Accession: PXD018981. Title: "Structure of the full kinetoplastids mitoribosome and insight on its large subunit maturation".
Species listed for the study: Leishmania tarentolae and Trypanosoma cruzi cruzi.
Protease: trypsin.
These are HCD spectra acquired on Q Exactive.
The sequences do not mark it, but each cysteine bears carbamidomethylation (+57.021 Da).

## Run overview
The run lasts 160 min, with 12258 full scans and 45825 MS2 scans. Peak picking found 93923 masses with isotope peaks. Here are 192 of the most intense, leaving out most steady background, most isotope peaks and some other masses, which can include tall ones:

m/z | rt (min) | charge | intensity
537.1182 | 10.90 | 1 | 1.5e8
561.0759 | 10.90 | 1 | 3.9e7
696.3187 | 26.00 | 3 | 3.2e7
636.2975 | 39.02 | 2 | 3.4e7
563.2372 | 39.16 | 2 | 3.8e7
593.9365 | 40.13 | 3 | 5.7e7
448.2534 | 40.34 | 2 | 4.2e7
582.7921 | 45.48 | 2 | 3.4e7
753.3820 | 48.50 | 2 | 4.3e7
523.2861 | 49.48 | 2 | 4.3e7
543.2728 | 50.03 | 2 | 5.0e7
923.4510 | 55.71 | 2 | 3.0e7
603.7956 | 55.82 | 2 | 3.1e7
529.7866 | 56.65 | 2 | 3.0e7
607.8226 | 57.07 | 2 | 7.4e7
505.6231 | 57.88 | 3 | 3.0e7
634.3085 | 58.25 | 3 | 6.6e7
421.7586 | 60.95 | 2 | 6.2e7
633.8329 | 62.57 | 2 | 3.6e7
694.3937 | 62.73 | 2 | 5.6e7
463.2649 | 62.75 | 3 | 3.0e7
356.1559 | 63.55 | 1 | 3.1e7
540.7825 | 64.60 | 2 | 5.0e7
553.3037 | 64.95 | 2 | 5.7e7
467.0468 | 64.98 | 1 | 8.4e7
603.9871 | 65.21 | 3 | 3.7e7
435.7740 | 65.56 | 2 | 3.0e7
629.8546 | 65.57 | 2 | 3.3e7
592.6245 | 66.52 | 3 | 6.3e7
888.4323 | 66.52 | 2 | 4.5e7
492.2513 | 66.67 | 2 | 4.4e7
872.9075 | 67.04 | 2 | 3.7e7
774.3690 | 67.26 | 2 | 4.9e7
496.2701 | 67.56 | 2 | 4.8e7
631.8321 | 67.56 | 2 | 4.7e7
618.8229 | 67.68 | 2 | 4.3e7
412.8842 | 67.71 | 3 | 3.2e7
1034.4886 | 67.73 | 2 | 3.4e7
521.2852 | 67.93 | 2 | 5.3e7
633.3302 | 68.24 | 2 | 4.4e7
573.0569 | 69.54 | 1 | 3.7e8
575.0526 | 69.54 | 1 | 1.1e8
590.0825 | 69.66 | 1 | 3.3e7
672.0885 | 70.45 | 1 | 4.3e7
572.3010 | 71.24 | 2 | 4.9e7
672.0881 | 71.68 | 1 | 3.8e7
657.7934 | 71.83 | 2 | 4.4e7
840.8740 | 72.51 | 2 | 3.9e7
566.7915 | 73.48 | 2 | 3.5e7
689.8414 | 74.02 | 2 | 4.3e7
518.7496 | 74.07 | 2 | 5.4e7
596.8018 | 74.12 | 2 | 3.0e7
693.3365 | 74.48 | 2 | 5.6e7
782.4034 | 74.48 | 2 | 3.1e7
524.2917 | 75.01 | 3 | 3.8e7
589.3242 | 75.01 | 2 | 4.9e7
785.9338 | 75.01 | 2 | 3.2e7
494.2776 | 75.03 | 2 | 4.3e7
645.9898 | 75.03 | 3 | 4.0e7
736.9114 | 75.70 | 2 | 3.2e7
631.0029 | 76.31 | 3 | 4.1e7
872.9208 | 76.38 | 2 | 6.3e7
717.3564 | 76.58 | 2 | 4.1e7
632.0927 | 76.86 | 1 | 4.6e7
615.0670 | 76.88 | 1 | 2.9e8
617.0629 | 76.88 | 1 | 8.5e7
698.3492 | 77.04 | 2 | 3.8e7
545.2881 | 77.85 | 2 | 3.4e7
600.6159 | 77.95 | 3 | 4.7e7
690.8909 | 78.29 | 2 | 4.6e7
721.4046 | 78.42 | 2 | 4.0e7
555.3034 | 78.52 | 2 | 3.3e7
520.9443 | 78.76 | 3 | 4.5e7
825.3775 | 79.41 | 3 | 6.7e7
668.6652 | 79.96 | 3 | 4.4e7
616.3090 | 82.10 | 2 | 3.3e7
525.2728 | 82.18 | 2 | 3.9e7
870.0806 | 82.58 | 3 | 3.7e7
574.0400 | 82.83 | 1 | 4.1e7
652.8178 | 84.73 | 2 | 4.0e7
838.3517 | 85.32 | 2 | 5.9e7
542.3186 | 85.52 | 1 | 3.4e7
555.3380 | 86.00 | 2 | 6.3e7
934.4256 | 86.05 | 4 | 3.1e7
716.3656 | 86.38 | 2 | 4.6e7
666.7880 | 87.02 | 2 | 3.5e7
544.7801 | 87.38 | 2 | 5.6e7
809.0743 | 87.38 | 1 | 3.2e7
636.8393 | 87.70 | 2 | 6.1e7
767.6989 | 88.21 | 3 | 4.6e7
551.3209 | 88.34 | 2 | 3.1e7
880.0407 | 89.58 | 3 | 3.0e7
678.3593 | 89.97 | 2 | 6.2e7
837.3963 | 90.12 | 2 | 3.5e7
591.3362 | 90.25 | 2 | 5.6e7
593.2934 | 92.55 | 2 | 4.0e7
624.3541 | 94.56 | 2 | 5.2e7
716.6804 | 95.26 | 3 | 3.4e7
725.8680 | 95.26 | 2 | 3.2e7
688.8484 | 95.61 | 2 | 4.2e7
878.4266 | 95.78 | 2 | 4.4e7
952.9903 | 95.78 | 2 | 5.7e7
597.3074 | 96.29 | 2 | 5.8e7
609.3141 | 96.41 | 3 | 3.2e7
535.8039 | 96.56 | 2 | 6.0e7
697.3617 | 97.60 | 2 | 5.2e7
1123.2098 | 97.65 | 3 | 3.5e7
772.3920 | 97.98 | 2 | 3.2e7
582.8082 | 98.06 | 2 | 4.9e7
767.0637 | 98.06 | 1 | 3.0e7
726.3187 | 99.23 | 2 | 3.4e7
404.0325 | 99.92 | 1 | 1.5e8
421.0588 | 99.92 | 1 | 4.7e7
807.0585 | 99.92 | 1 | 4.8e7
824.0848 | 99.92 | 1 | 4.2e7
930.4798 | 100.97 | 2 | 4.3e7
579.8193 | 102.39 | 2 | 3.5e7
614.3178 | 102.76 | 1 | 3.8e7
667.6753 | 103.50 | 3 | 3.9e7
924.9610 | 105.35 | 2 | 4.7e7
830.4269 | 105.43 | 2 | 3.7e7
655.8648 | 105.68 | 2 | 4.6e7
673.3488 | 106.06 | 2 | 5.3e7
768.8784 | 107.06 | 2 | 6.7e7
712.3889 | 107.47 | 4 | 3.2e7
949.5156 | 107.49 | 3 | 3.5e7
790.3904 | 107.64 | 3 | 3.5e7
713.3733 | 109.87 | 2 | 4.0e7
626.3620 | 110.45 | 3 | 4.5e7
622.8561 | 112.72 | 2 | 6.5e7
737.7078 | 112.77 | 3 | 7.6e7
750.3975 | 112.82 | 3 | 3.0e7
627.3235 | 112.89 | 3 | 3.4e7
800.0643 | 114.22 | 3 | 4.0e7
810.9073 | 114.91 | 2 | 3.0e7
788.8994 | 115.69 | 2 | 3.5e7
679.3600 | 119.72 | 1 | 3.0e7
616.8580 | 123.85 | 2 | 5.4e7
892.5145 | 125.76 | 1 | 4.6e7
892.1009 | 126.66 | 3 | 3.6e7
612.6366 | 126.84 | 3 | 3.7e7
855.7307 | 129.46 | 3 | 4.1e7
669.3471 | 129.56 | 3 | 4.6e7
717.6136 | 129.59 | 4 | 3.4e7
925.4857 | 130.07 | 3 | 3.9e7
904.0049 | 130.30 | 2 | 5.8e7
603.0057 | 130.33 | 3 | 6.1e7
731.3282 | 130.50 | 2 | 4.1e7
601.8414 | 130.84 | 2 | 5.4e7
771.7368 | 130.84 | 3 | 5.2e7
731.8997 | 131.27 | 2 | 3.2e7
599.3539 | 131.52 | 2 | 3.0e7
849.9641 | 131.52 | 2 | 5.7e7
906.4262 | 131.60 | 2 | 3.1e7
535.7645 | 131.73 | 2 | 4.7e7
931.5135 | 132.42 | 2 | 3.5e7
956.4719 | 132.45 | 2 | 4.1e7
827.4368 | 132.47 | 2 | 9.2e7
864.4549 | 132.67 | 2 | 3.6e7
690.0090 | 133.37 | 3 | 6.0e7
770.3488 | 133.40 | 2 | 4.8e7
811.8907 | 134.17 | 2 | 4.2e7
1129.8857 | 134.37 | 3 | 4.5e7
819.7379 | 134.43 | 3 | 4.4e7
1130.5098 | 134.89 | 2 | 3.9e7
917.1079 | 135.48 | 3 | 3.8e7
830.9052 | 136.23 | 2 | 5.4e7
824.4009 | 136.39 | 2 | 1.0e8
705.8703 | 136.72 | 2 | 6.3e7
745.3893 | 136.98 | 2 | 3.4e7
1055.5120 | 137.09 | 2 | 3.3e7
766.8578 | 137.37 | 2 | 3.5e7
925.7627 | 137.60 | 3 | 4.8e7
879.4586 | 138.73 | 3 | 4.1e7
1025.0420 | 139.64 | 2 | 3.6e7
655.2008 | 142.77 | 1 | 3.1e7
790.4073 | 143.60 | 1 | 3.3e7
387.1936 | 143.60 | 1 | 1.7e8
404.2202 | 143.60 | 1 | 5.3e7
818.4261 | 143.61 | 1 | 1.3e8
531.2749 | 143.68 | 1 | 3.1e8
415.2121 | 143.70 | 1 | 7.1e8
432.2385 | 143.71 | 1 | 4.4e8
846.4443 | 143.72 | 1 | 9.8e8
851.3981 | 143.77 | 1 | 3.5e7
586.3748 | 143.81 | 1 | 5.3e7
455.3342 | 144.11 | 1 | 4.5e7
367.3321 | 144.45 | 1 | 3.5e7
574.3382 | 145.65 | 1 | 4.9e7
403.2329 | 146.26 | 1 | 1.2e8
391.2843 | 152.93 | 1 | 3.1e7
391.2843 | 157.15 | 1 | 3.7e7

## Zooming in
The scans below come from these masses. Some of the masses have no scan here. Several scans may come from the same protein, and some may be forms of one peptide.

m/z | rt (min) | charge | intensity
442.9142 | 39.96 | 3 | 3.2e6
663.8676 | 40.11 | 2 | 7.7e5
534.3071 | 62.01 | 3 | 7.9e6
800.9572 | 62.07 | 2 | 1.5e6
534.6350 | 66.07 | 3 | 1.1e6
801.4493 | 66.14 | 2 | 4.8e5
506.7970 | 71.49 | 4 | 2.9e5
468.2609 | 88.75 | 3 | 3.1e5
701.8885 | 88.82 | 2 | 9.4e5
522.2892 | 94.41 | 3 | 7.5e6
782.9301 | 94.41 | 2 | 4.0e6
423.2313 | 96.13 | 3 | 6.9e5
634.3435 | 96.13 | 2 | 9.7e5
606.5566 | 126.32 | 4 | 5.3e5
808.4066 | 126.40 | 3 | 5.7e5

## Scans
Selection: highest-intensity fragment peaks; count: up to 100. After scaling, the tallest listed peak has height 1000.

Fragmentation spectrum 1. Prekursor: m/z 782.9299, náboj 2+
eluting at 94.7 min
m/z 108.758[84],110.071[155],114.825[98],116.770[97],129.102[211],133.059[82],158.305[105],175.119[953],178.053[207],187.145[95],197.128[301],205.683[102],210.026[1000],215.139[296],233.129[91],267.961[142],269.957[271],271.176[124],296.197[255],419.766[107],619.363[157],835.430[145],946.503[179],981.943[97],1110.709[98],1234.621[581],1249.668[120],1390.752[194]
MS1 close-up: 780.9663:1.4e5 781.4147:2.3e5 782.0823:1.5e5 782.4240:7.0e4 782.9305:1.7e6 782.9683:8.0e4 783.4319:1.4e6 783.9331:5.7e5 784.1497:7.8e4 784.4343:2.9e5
Interpreted peaks: 175.119: y1 +R, 619.363: y5, 835.430: y7 +SE, 215.139: b2 +LT, 946.503: b8, 1390.752: b12, 271.176: y2-NH3, 1234.621: y10-NH3, 197.128: b2-H2O, 296.197: b3-H2O, 187.145: a2
Possible peptides:
1. LTVPYRSEVTMIR: fairly confident, 90%

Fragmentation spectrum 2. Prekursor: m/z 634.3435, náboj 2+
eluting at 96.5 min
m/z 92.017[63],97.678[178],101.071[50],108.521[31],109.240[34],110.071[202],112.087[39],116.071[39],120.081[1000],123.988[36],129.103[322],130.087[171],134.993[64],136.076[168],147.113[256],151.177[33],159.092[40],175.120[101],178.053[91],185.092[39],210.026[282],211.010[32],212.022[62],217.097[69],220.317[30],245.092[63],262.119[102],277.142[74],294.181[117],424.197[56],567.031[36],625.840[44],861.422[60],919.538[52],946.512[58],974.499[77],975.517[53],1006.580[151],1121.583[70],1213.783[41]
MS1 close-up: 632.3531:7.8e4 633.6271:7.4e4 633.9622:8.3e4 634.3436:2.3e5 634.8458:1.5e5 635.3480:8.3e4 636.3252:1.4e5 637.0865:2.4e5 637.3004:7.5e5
Interpreted peaks: 147.113: y1 +K, 294.181: y2 +F, 919.538: y7, 1006.580: y8 +S, 262.119: b2 +FN, 861.422: b7, 974.499: b8 +L, 1121.583: b9 +F, 129.103: y1-H2O, 130.087: y1-NH3, 245.092: b2-NH3, 946.512: a8, 625.840: precursor-NH3²⁺, 112.087: imm(R-NH3), 120.081: imm(F)
Possible peptides:
1. FNSNIRELFK: confident, 99%

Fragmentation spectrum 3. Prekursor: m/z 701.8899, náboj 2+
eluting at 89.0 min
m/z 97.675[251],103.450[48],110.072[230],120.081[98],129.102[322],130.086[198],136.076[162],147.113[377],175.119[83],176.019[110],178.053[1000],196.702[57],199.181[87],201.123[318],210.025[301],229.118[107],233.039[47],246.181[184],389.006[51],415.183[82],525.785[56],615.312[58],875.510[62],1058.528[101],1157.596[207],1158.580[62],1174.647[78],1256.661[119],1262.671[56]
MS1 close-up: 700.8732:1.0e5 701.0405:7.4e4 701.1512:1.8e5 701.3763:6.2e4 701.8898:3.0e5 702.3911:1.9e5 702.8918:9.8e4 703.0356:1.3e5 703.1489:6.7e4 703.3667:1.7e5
Interpreted peaks: 147.113: y1 +K, 246.181: y2 +V, 875.510: y7, 229.118: b2 +DL, 415.183: b4 +GE, 1058.528: b9, 1157.596: b10 +V, 1256.661: b11 +V, 129.102: y1-H2O, 130.086: y1-NH3, 201.123: a2, 136.076: imm(Y)
Possible peptides:
1. DLGELPRNYVVK: confident, 99%

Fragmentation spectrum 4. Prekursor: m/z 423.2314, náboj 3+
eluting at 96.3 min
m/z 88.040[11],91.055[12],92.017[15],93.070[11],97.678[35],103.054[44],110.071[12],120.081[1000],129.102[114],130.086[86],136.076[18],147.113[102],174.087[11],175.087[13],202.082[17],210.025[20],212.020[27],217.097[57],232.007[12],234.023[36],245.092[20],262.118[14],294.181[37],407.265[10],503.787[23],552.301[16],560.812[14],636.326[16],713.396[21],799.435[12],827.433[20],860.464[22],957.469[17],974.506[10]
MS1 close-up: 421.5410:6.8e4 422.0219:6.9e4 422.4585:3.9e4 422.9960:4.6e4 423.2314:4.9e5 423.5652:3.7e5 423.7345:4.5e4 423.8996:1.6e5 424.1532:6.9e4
The same neutral mass as scan 2, in a different charge state and at about the same time. The peaks in common include that scan's b2, b8, y1 and y2.
Interpreted peaks: 147.113: y1 +K, 294.181: y2 +F, 407.265: y3 +L, 503.787: y8²⁺, 560.812: y9²⁺ +N, 262.118: b2 +FN, 974.506: b8, 129.102: y1-H2O, 130.086: y1-NH3, 552.301: y9-NH3²⁺, 245.092: b2-NH3, 174.087: internal NS-CO, 202.082: internal NS, 120.081: imm(F)
Possible peptides:
1. FNSNIRELFK: confident, 99%

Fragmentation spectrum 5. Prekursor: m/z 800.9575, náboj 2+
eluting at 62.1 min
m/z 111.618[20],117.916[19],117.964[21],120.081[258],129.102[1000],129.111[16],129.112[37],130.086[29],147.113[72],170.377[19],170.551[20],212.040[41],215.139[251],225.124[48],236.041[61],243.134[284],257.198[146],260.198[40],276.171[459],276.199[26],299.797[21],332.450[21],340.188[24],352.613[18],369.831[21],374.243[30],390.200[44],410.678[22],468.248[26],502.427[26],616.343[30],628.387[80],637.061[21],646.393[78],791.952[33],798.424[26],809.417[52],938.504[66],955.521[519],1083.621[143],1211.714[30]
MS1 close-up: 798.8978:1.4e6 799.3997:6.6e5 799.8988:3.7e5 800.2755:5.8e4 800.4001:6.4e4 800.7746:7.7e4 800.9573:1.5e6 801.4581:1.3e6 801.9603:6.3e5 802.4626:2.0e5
Interpreted peaks: 147.113: y1 +K, 260.198: y2 +I, 374.243: y3 +N, 616.343: y5 +QN, 955.521: y8 +PLE, 1083.621: y9 +K, 1211.714: y10 +K, 243.134: b2 +EL, 390.200: b3 +F, 646.393: b5 +KK, 129.102: y1-H2O, 130.086: y1-NH3, 938.504: y8-NH3, 225.124: b2-H2O, 628.387: b5-H2O, 215.139: a2, 791.952: precursor-H2O²⁺, 257.198: internal KK, 276.171: internal FK, 340.188: internal PLE, 468.248: internal PLEQ, 120.081: imm(F)
Possible peptides:
1. ELFKKPLEQNNIK: confident, 99%

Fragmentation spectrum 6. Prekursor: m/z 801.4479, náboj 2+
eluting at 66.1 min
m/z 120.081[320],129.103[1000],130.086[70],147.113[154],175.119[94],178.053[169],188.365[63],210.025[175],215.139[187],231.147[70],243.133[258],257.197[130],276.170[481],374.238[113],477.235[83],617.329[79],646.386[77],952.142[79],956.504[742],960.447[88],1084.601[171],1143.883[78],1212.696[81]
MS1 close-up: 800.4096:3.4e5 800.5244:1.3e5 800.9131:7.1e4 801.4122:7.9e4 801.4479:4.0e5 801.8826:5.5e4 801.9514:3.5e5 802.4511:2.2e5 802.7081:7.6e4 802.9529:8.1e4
Compared with scan 5, this peptide measures about 0.98 Da heavier. Shared peaks include scan 5's b2, b5, y1 and y3. Moved by the same mass: scan 5's y5 to 617.329, y8 to 956.504, y9 to 1084.601, y10 to 1212.696.
Interpreted peaks: 147.113: y1 +K, 374.238: y3 +NI, 617.329: y5 +QN[+0.9840], 956.504: y8 +PLE, 1084.601: y9 +K, 1212.696: y10 +K, 243.133: b2 +EL, 646.386: b5 +FKK, 129.103: y1-H2O, 130.086: y1-NH3, 215.139: a2, 257.197: internal KK, 276.170: internal FK, 120.081: imm(F)
Possible peptides:
1. ELFKKPLEQN[+0.9840]NIK: fairly confident, 85%
2. ELFKKPLEQ[+0.9840]NNIK: doubtful, 5%

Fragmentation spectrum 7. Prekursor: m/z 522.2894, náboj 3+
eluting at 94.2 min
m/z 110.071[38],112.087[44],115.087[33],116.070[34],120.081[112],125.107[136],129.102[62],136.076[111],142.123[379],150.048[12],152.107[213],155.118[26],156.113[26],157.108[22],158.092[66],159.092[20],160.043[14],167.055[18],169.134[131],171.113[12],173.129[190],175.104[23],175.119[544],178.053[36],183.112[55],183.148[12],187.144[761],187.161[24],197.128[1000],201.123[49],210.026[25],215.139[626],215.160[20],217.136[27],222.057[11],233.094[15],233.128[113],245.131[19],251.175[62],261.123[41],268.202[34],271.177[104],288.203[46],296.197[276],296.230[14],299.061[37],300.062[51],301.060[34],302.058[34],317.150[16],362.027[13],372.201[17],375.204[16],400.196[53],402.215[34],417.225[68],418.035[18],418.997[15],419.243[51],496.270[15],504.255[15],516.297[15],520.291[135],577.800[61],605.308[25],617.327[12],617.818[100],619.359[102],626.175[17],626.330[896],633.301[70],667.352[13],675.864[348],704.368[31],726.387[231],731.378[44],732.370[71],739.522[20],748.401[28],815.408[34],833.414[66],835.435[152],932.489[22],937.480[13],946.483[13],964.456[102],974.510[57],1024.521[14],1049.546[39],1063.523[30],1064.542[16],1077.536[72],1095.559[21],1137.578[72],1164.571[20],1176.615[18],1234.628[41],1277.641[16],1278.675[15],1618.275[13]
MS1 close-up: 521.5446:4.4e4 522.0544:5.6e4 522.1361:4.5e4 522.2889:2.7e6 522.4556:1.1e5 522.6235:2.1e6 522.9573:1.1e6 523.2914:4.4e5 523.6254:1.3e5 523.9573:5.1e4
The same neutral mass as scan 1, in a different charge state. Recurring here: scan 1's b2, y1, y5 and y7.
Interpreted peaks: 175.119: y1 +R, 288.203: y2 +I, 419.243: y3 +M, 520.291: y4 +T, 619.359: y5 +V, 748.401: y6 +E, 835.435: y7 +S, 496.270: y8²⁺ +R, 577.800: y9²⁺ +Y, 626.330: y10²⁺ +P, 675.864: y11²⁺ +V, 726.387: y12²⁺ +T, 215.139: b2 +LT, 157.108: y1-H2O, 158.092: y1-NH3, 271.177: y2-NH3, 402.215: y3-NH3, 731.378: y6-NH3, 974.510: y8-NH3, 1137.578: y9-NH3, 1234.628: y10-NH3, 617.327: y10-H2O²⁺, 617.818: y10-NH3²⁺, 667.352: y11-NH3²⁺, 197.128: b2-H2O, 296.197: b3-H2O, 187.144: a2, 173.129: internal TV-CO, 183.112: internal TV-H2O, 201.123: internal TV, 217.136: internal MI-CO, 233.094: internal TM, 233.128: internal PY-CO, 245.131: internal MI, 261.123: internal PY, 417.225: internal PYR, 504.255: internal PYRS, 516.297: internal VPYR, 633.301: internal PYRSE, 732.370: internal PYRSEV, 112.087: imm(R-NH3), 136.076: imm(Y)
Possible peptides:
1. LTVPYRSEVTMIR: confident, 99%

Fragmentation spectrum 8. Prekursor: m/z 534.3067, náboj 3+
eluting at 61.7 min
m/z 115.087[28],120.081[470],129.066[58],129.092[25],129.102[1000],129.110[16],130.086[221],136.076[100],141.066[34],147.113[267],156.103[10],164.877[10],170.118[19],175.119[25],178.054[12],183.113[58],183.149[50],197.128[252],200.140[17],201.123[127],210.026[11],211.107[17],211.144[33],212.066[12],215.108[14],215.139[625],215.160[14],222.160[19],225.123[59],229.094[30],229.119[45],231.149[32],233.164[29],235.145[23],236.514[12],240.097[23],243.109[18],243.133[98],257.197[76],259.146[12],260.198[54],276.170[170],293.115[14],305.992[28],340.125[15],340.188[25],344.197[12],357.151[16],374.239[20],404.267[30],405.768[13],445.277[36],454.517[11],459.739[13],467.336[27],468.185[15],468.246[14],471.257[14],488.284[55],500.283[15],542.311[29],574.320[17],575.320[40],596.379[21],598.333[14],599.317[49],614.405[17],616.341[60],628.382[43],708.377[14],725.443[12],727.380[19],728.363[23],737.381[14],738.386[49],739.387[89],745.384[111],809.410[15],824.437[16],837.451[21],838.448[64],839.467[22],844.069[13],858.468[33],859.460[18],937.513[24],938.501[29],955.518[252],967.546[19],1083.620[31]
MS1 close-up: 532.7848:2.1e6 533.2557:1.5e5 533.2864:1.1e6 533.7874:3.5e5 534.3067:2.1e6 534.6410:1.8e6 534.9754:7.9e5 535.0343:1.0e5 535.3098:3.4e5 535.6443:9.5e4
The same neutral mass as scan 5, at another charge and at about the same time. The peaks in common include scan 5's b2, y1, y2, y3, y5, y8 and y9.
Interpreted peaks: 147.113: y1 +K, 260.198: y2 +I, 374.239: y3 +N, 488.284: y4 +N, 616.341: y5 +Q, 745.384: y6 +E, 858.468: y7 +L, 955.518: y8 +P, 1083.620: y9 +K, 542.311: y9²⁺, 243.133: b2 +EL, 129.102: y1-H2O, 130.086: y1-NH3, 471.257: y4-NH3, 599.317: y5-NH3, 727.380: y6-H2O, 728.363: y6-NH3, 937.513: y8-H2O, 938.501: y8-NH3, 225.123: b2-H2O, 500.283: b4-H2O, 628.382: b5-H2O, 725.443: b6-H2O, 967.546: b8-H2O, 215.139: a2, 183.149: internal PL-CO, 211.144: internal PL, 229.094: internal NN, 243.109: internal QN, 257.197: internal KK, 276.170: internal FK, 340.188: internal PLE, 357.151: internal QNN, 404.267: internal FKK, 467.336: internal KKPL, 468.246: internal PLEQ, 120.081: imm(F)
Possible peptides:
1. ELFKKPLEQNNIK: confident, 99%

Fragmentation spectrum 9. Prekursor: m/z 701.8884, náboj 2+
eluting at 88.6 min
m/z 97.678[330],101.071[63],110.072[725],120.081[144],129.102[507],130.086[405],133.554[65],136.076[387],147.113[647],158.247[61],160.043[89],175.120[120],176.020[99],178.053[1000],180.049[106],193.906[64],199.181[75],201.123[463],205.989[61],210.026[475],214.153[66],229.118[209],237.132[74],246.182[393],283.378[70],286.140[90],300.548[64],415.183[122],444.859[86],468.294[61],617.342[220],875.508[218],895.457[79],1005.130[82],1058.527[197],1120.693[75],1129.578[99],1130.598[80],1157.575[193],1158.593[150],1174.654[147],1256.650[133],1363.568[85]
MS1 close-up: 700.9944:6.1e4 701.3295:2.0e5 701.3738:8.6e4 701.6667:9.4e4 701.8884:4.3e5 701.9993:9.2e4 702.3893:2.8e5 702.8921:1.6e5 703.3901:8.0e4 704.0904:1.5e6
Same precursor as scan 3 and at about the same time. Recurring here: that scan's b2, b4, b9, b11, y1, y2 and y7.
Interpreted peaks: 147.113: y1 +K, 246.182: y2 +V, 875.508: y7, 1174.654: y10 +GEL, 229.118: b2 +DL, 286.140: b3 +G, 415.183: b4 +E, 895.457: b8, 1058.527: b9 +Y, 1256.650: b11 +VV, 129.102: y1-H2O, 130.086: y1-NH3, 201.123: a2, 136.076: imm(Y)
Possible peptides:
1. DLGELPRNYVVK: confident, 99%

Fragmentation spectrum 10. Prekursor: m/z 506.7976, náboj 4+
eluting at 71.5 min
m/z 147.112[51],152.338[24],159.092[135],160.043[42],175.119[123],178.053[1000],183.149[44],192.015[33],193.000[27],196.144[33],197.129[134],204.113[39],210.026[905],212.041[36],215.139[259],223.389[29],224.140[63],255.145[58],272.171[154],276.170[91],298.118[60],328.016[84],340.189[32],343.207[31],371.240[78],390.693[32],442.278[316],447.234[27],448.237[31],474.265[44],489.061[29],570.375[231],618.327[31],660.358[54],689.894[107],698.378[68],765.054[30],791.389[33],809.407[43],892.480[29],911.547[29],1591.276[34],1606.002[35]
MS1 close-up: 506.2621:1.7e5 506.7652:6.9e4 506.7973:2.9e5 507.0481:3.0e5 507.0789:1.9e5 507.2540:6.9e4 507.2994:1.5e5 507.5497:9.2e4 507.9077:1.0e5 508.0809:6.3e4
Interpreted peaks: 175.119: y1 +R, 272.171: y2 +P, 371.240: y3 +V, 442.278: y4 +A, 570.375: y5 +K, 911.547: y8 +NNI, 689.894: y12²⁺, 255.145: y2-NH3, 215.139: a2, 340.189: internal PLE
Possible peptides:
1. ELFKKPLEQNNIKAVPR: fairly confident, 90%

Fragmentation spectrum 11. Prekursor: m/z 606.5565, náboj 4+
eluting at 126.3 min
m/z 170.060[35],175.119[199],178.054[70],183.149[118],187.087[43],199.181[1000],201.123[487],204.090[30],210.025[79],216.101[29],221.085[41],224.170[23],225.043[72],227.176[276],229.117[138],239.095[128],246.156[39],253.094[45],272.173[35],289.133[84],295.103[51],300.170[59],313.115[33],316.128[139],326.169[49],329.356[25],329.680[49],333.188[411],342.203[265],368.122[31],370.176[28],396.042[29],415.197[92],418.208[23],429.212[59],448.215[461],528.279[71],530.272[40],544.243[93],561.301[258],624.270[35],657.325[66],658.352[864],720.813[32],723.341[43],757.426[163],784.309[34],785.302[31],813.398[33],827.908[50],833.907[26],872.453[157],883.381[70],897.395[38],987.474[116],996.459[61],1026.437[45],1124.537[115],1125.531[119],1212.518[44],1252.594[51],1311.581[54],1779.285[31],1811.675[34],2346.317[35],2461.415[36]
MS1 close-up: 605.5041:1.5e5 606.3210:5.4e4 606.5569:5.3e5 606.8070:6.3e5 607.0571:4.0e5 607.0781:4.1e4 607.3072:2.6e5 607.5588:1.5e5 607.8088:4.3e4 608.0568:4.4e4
Interpreted peaks: 175.119: y1 +R, 246.156: y2 +A, 333.188: y3 +S, 448.215: y4 +D, 561.301: y5 +L, 658.352: y6 +P, 329.680: y6²⁺, 757.426: y7 +V, 872.453: y8 +D, 987.474: y9 +D, 1124.537: y10 +H, 1252.594: y11 +Q, 418.208: y11³⁺, 227.176: b2 +LL, 342.203: b3 +D, 833.907: b13²⁺, 216.101: y4-NH3²⁺, 199.181: a2, 201.123: internal LD-CO, 229.117: internal LD, 253.094: internal HD, 289.133: internal CK, 300.170: internal LW, 316.128: internal WE, 326.169: internal PLD, 368.122: internal HDD, 415.197: internal DLW, 429.212: internal LWE, 528.279: internal LDLW, 544.243: internal DLWE, 1125.531: y10+i
Possible peptides:
1. LLDLWELCKQHDDVPLDSAR: confident, 99%

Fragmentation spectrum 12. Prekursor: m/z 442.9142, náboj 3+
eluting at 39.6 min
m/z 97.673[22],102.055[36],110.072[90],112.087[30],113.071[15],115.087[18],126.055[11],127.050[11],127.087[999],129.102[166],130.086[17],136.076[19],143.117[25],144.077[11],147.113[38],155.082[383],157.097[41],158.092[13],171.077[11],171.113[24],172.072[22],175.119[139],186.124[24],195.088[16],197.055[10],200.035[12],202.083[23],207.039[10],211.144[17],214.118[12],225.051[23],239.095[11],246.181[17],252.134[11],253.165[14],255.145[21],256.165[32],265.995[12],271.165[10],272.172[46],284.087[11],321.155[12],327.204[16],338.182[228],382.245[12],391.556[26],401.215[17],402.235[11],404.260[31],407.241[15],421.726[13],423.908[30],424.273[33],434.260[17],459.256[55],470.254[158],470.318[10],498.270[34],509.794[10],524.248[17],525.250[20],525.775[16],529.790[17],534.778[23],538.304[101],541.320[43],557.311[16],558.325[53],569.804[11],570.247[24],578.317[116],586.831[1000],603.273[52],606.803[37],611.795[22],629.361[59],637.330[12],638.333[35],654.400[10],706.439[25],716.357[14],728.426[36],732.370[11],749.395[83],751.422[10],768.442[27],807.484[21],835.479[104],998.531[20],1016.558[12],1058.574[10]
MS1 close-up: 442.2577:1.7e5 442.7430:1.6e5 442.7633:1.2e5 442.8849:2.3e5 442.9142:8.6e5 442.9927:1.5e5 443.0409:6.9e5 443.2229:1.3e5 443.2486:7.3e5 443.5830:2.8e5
Interpreted peaks: 175.119: y1 +R, 338.182: y2 +Y, 749.395: y6, 509.794: y8²⁺ +LR, 538.304: y9²⁺ +G, 586.831: y10²⁺ +P, 391.556: y10³⁺, 423.908: y11³⁺ +P, 155.082: b2 +GP, 252.134: b3 +P, 158.092: y1-NH3, 321.155: y2-NH3, 732.370: y6-NH3, 1058.574: y9-NH3, 529.790: y9-NH3²⁺, 578.317: y10-NH3²⁺, 127.087: a2, 143.117: internal GL-CO, 171.113: internal GL, 186.124: internal GK, 102.055: imm(E), 112.087: imm(R-NH3), 136.076: imm(Y)
Possible peptides:
1. GPPGLRPGKEYR: confident, 99%

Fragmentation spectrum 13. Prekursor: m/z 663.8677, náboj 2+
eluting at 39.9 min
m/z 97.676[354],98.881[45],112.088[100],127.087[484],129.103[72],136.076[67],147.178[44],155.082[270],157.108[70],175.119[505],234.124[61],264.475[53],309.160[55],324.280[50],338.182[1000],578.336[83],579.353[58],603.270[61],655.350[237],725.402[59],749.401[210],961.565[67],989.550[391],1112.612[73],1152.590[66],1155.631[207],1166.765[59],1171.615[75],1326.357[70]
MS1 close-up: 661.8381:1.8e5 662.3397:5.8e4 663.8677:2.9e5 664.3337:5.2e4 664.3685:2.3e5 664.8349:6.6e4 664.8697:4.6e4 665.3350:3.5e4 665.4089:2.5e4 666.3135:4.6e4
The same neutral mass as scan 12, at another charge and at about the same time. The peaks in common include that scan's b2, y1, y2 and y6.
Interpreted peaks: 175.119: y1 +R, 338.182: y2 +Y, 749.401: y6, 155.082: b2 +GP, 309.160: b4 +PG, 578.336: b6 +LR, 989.550: b10, 157.108: y1-H2O, 1155.631: y10-NH3, 234.124: b3-H2O, 127.087: a2, 961.565: a10, 655.350: precursor-NH3²⁺, 112.088: imm(R-NH3), 136.076: imm(Y)
Possible peptides:
1. GPPGLRPGKEYR: fairly confident, 90%

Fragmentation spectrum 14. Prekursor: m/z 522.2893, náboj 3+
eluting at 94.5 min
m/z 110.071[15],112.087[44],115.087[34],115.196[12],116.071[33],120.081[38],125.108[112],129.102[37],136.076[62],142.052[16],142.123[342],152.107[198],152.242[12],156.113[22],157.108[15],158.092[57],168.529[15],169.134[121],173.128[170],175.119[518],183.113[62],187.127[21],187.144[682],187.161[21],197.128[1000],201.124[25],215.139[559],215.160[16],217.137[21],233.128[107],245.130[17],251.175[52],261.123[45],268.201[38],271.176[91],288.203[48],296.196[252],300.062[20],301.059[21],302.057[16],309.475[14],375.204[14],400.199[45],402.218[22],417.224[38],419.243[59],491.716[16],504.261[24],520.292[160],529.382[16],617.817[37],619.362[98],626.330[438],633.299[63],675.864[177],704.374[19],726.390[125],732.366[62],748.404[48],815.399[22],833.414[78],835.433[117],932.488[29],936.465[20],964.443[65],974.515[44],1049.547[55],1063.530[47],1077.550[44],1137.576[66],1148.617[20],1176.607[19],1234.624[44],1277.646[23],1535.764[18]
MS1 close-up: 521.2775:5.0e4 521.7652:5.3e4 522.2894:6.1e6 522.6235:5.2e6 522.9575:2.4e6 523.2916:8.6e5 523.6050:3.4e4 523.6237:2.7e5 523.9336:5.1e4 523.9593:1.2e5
The same precursor as scan 7 and at about the same time. Shared peaks include that scan's y3, y4, y5, y6, y7, y10²⁺, y11²⁺ and y12²⁺.
Interpreted peaks: 175.119: y1 +R, 288.203: y2 +I, 419.243: y3 +M, 520.292: y4 +T, 619.362: y5 +V, 748.404: y6 +E, 835.433: y7 +S, 626.330: y10²⁺ +PYR, 675.864: y11²⁺ +V, 726.390: y12²⁺ +T, 215.139: b2 +LT, 1277.646: b11, 157.108: y1-H2O, 158.092: y1-NH3, 271.176: y2-NH3, 402.218: y3-NH3, 974.515: y8-NH3, 1137.576: y9-NH3, 1234.624: y10-NH3, 617.817: y10-NH3²⁺, 197.128: b2-H2O, 296.196: b3-H2O, 187.144: a2, 173.128: internal TV-CO, 183.113: internal TV-H2O, 201.124: internal TV, 217.137: internal MI-CO, 233.128: internal PY-CO, 245.130: internal MI, 261.123: internal PY, 417.224: internal PYR, 633.299: internal PYRSE, 732.366: internal PYRSEV, 112.087: imm(R-NH3), 136.076: imm(Y)
Possible peptides:
1. LTVPYRSEVTMIR: confident, 99%

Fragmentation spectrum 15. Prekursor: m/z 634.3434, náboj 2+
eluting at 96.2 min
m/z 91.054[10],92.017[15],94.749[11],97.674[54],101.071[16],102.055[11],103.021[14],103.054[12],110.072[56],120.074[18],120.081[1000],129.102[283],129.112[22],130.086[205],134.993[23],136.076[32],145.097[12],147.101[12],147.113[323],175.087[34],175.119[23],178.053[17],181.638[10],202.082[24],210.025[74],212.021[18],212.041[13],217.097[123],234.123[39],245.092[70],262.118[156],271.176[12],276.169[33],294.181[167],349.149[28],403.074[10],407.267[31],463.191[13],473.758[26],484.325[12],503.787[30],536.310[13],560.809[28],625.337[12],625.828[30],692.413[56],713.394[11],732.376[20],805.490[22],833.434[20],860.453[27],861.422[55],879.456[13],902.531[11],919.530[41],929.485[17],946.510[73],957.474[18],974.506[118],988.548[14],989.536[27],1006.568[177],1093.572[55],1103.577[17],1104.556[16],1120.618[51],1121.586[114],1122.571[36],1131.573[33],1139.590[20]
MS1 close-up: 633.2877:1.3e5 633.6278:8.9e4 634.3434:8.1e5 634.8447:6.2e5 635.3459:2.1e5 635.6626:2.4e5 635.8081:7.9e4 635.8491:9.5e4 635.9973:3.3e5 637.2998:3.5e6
Same neutral mass as scan 4, at another charge and at about the same time. Recurring here: that scan's b2, b8, y1, y2, y3, y8²⁺ and y9²⁺.
Interpreted peaks: 147.113: y1 +K, 294.181: y2 +F, 407.267: y3 +L, 536.310: y4 +E, 692.413: y5 +R, 805.490: y6 +I, 919.530: y7 +N, 1006.568: y8 +S, 503.787: y8²⁺, 1120.618: y9 +N, 560.809: y9²⁺, 262.118: b2 +FN, 349.149: b3 +S, 463.191: b4 +N, 732.376: b6 +IR, 861.422: b7 +E, 974.506: b8 +L, 1121.586: b9 +F, 129.102: y1-H2O, 130.086: y1-NH3, 276.169: y2-H2O, 988.548: y8-H2O, 989.536: y8-NH3, 245.092: b2-NH3, 957.474: b8-NH3, 1103.577: b9-H2O, 1104.556: b9-NH3, 234.123: a2, 946.510: a8, 1093.572: a9, 625.337: precursor-H2O²⁺, 625.828: precursor-NH3²⁺, 202.082: internal NS, 102.055: imm(E), 120.081: imm(F), 129.112: imm(R)
Possible peptides:
1. FNSNIRELFK: confident, 99%

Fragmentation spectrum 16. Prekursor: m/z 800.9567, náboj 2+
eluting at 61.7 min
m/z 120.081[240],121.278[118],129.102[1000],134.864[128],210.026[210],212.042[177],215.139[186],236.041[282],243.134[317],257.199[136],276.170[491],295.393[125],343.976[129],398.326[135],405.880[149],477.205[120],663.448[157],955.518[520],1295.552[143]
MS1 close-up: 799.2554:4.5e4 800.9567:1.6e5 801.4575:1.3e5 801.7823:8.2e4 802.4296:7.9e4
Interpreted peaks: 955.518: y8, 243.134: b2 +EL, 129.102: y1-H2O, 215.139: a2, 120.081: imm(F)
Possible peptides:
1. ELFKKPLEQNNIK: tentative, 60%

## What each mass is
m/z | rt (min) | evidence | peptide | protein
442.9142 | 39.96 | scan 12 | GPPGLRPGKEYR | Uncharacterized protein (A0A640KFB2)
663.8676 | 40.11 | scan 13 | GPPGLRPGKEYR | Uncharacterized protein (A0A640KFB2)
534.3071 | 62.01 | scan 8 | ELFKKPLEQNNIK | Uncharacterized protein (A0A640KFB2)
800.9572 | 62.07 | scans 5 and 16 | ELFKKPLEQNNIK | Uncharacterized protein (A0A640KFB2)
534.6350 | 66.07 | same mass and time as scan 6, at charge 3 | ELFKKPLEQN[+0.9840]NIK (site uncertain) | Uncharacterized protein (A0A640KFB2)
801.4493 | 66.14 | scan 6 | ELFKKPLEQN[+0.9840]NIK (site uncertain) | Uncharacterized protein (A0A640KFB2)
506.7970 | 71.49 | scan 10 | ELFKKPLEQNNIKAVPR | Uncharacterized protein (A0A640KFB2)
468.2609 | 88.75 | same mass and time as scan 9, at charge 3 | DLGELPRNYVVK | Uncharacterized protein (A0A640KFB2)
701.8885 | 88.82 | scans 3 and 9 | DLGELPRNYVVK | Uncharacterized protein (A0A640KFB2)
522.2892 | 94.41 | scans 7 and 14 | LTVPYRSEVTMIR | Uncharacterized protein (A0A640KFB2)
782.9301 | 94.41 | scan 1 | LTVPYRSEVTMIR | Uncharacterized protein (A0A640KFB2)
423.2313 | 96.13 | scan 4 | FNSNIRELFK | Uncharacterized protein (A0A640KFB2)
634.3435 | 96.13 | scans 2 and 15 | FNSNIRELFK | Uncharacterized protein (A0A640KFB2)
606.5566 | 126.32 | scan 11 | LLDLWELCKQHDDVPLDSAR | Uncharacterized protein (A0A640KFB2)
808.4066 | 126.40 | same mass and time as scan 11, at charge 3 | LLDLWELCKQHDDVPLDSAR | Uncharacterized protein (A0A640KFB2)

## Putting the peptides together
- Scans 1, 2, 3, 4, 5, 6, 7, 8, 9, 10, 11, 12, 13, 14 and 15: 7 peptides of Uncharacterized protein (LtaPh_2007100, A0A640KFB2). These scans cover residues 14-38, 45-79 and 89-108 of its 248 residues. Scan 16 may belong here too.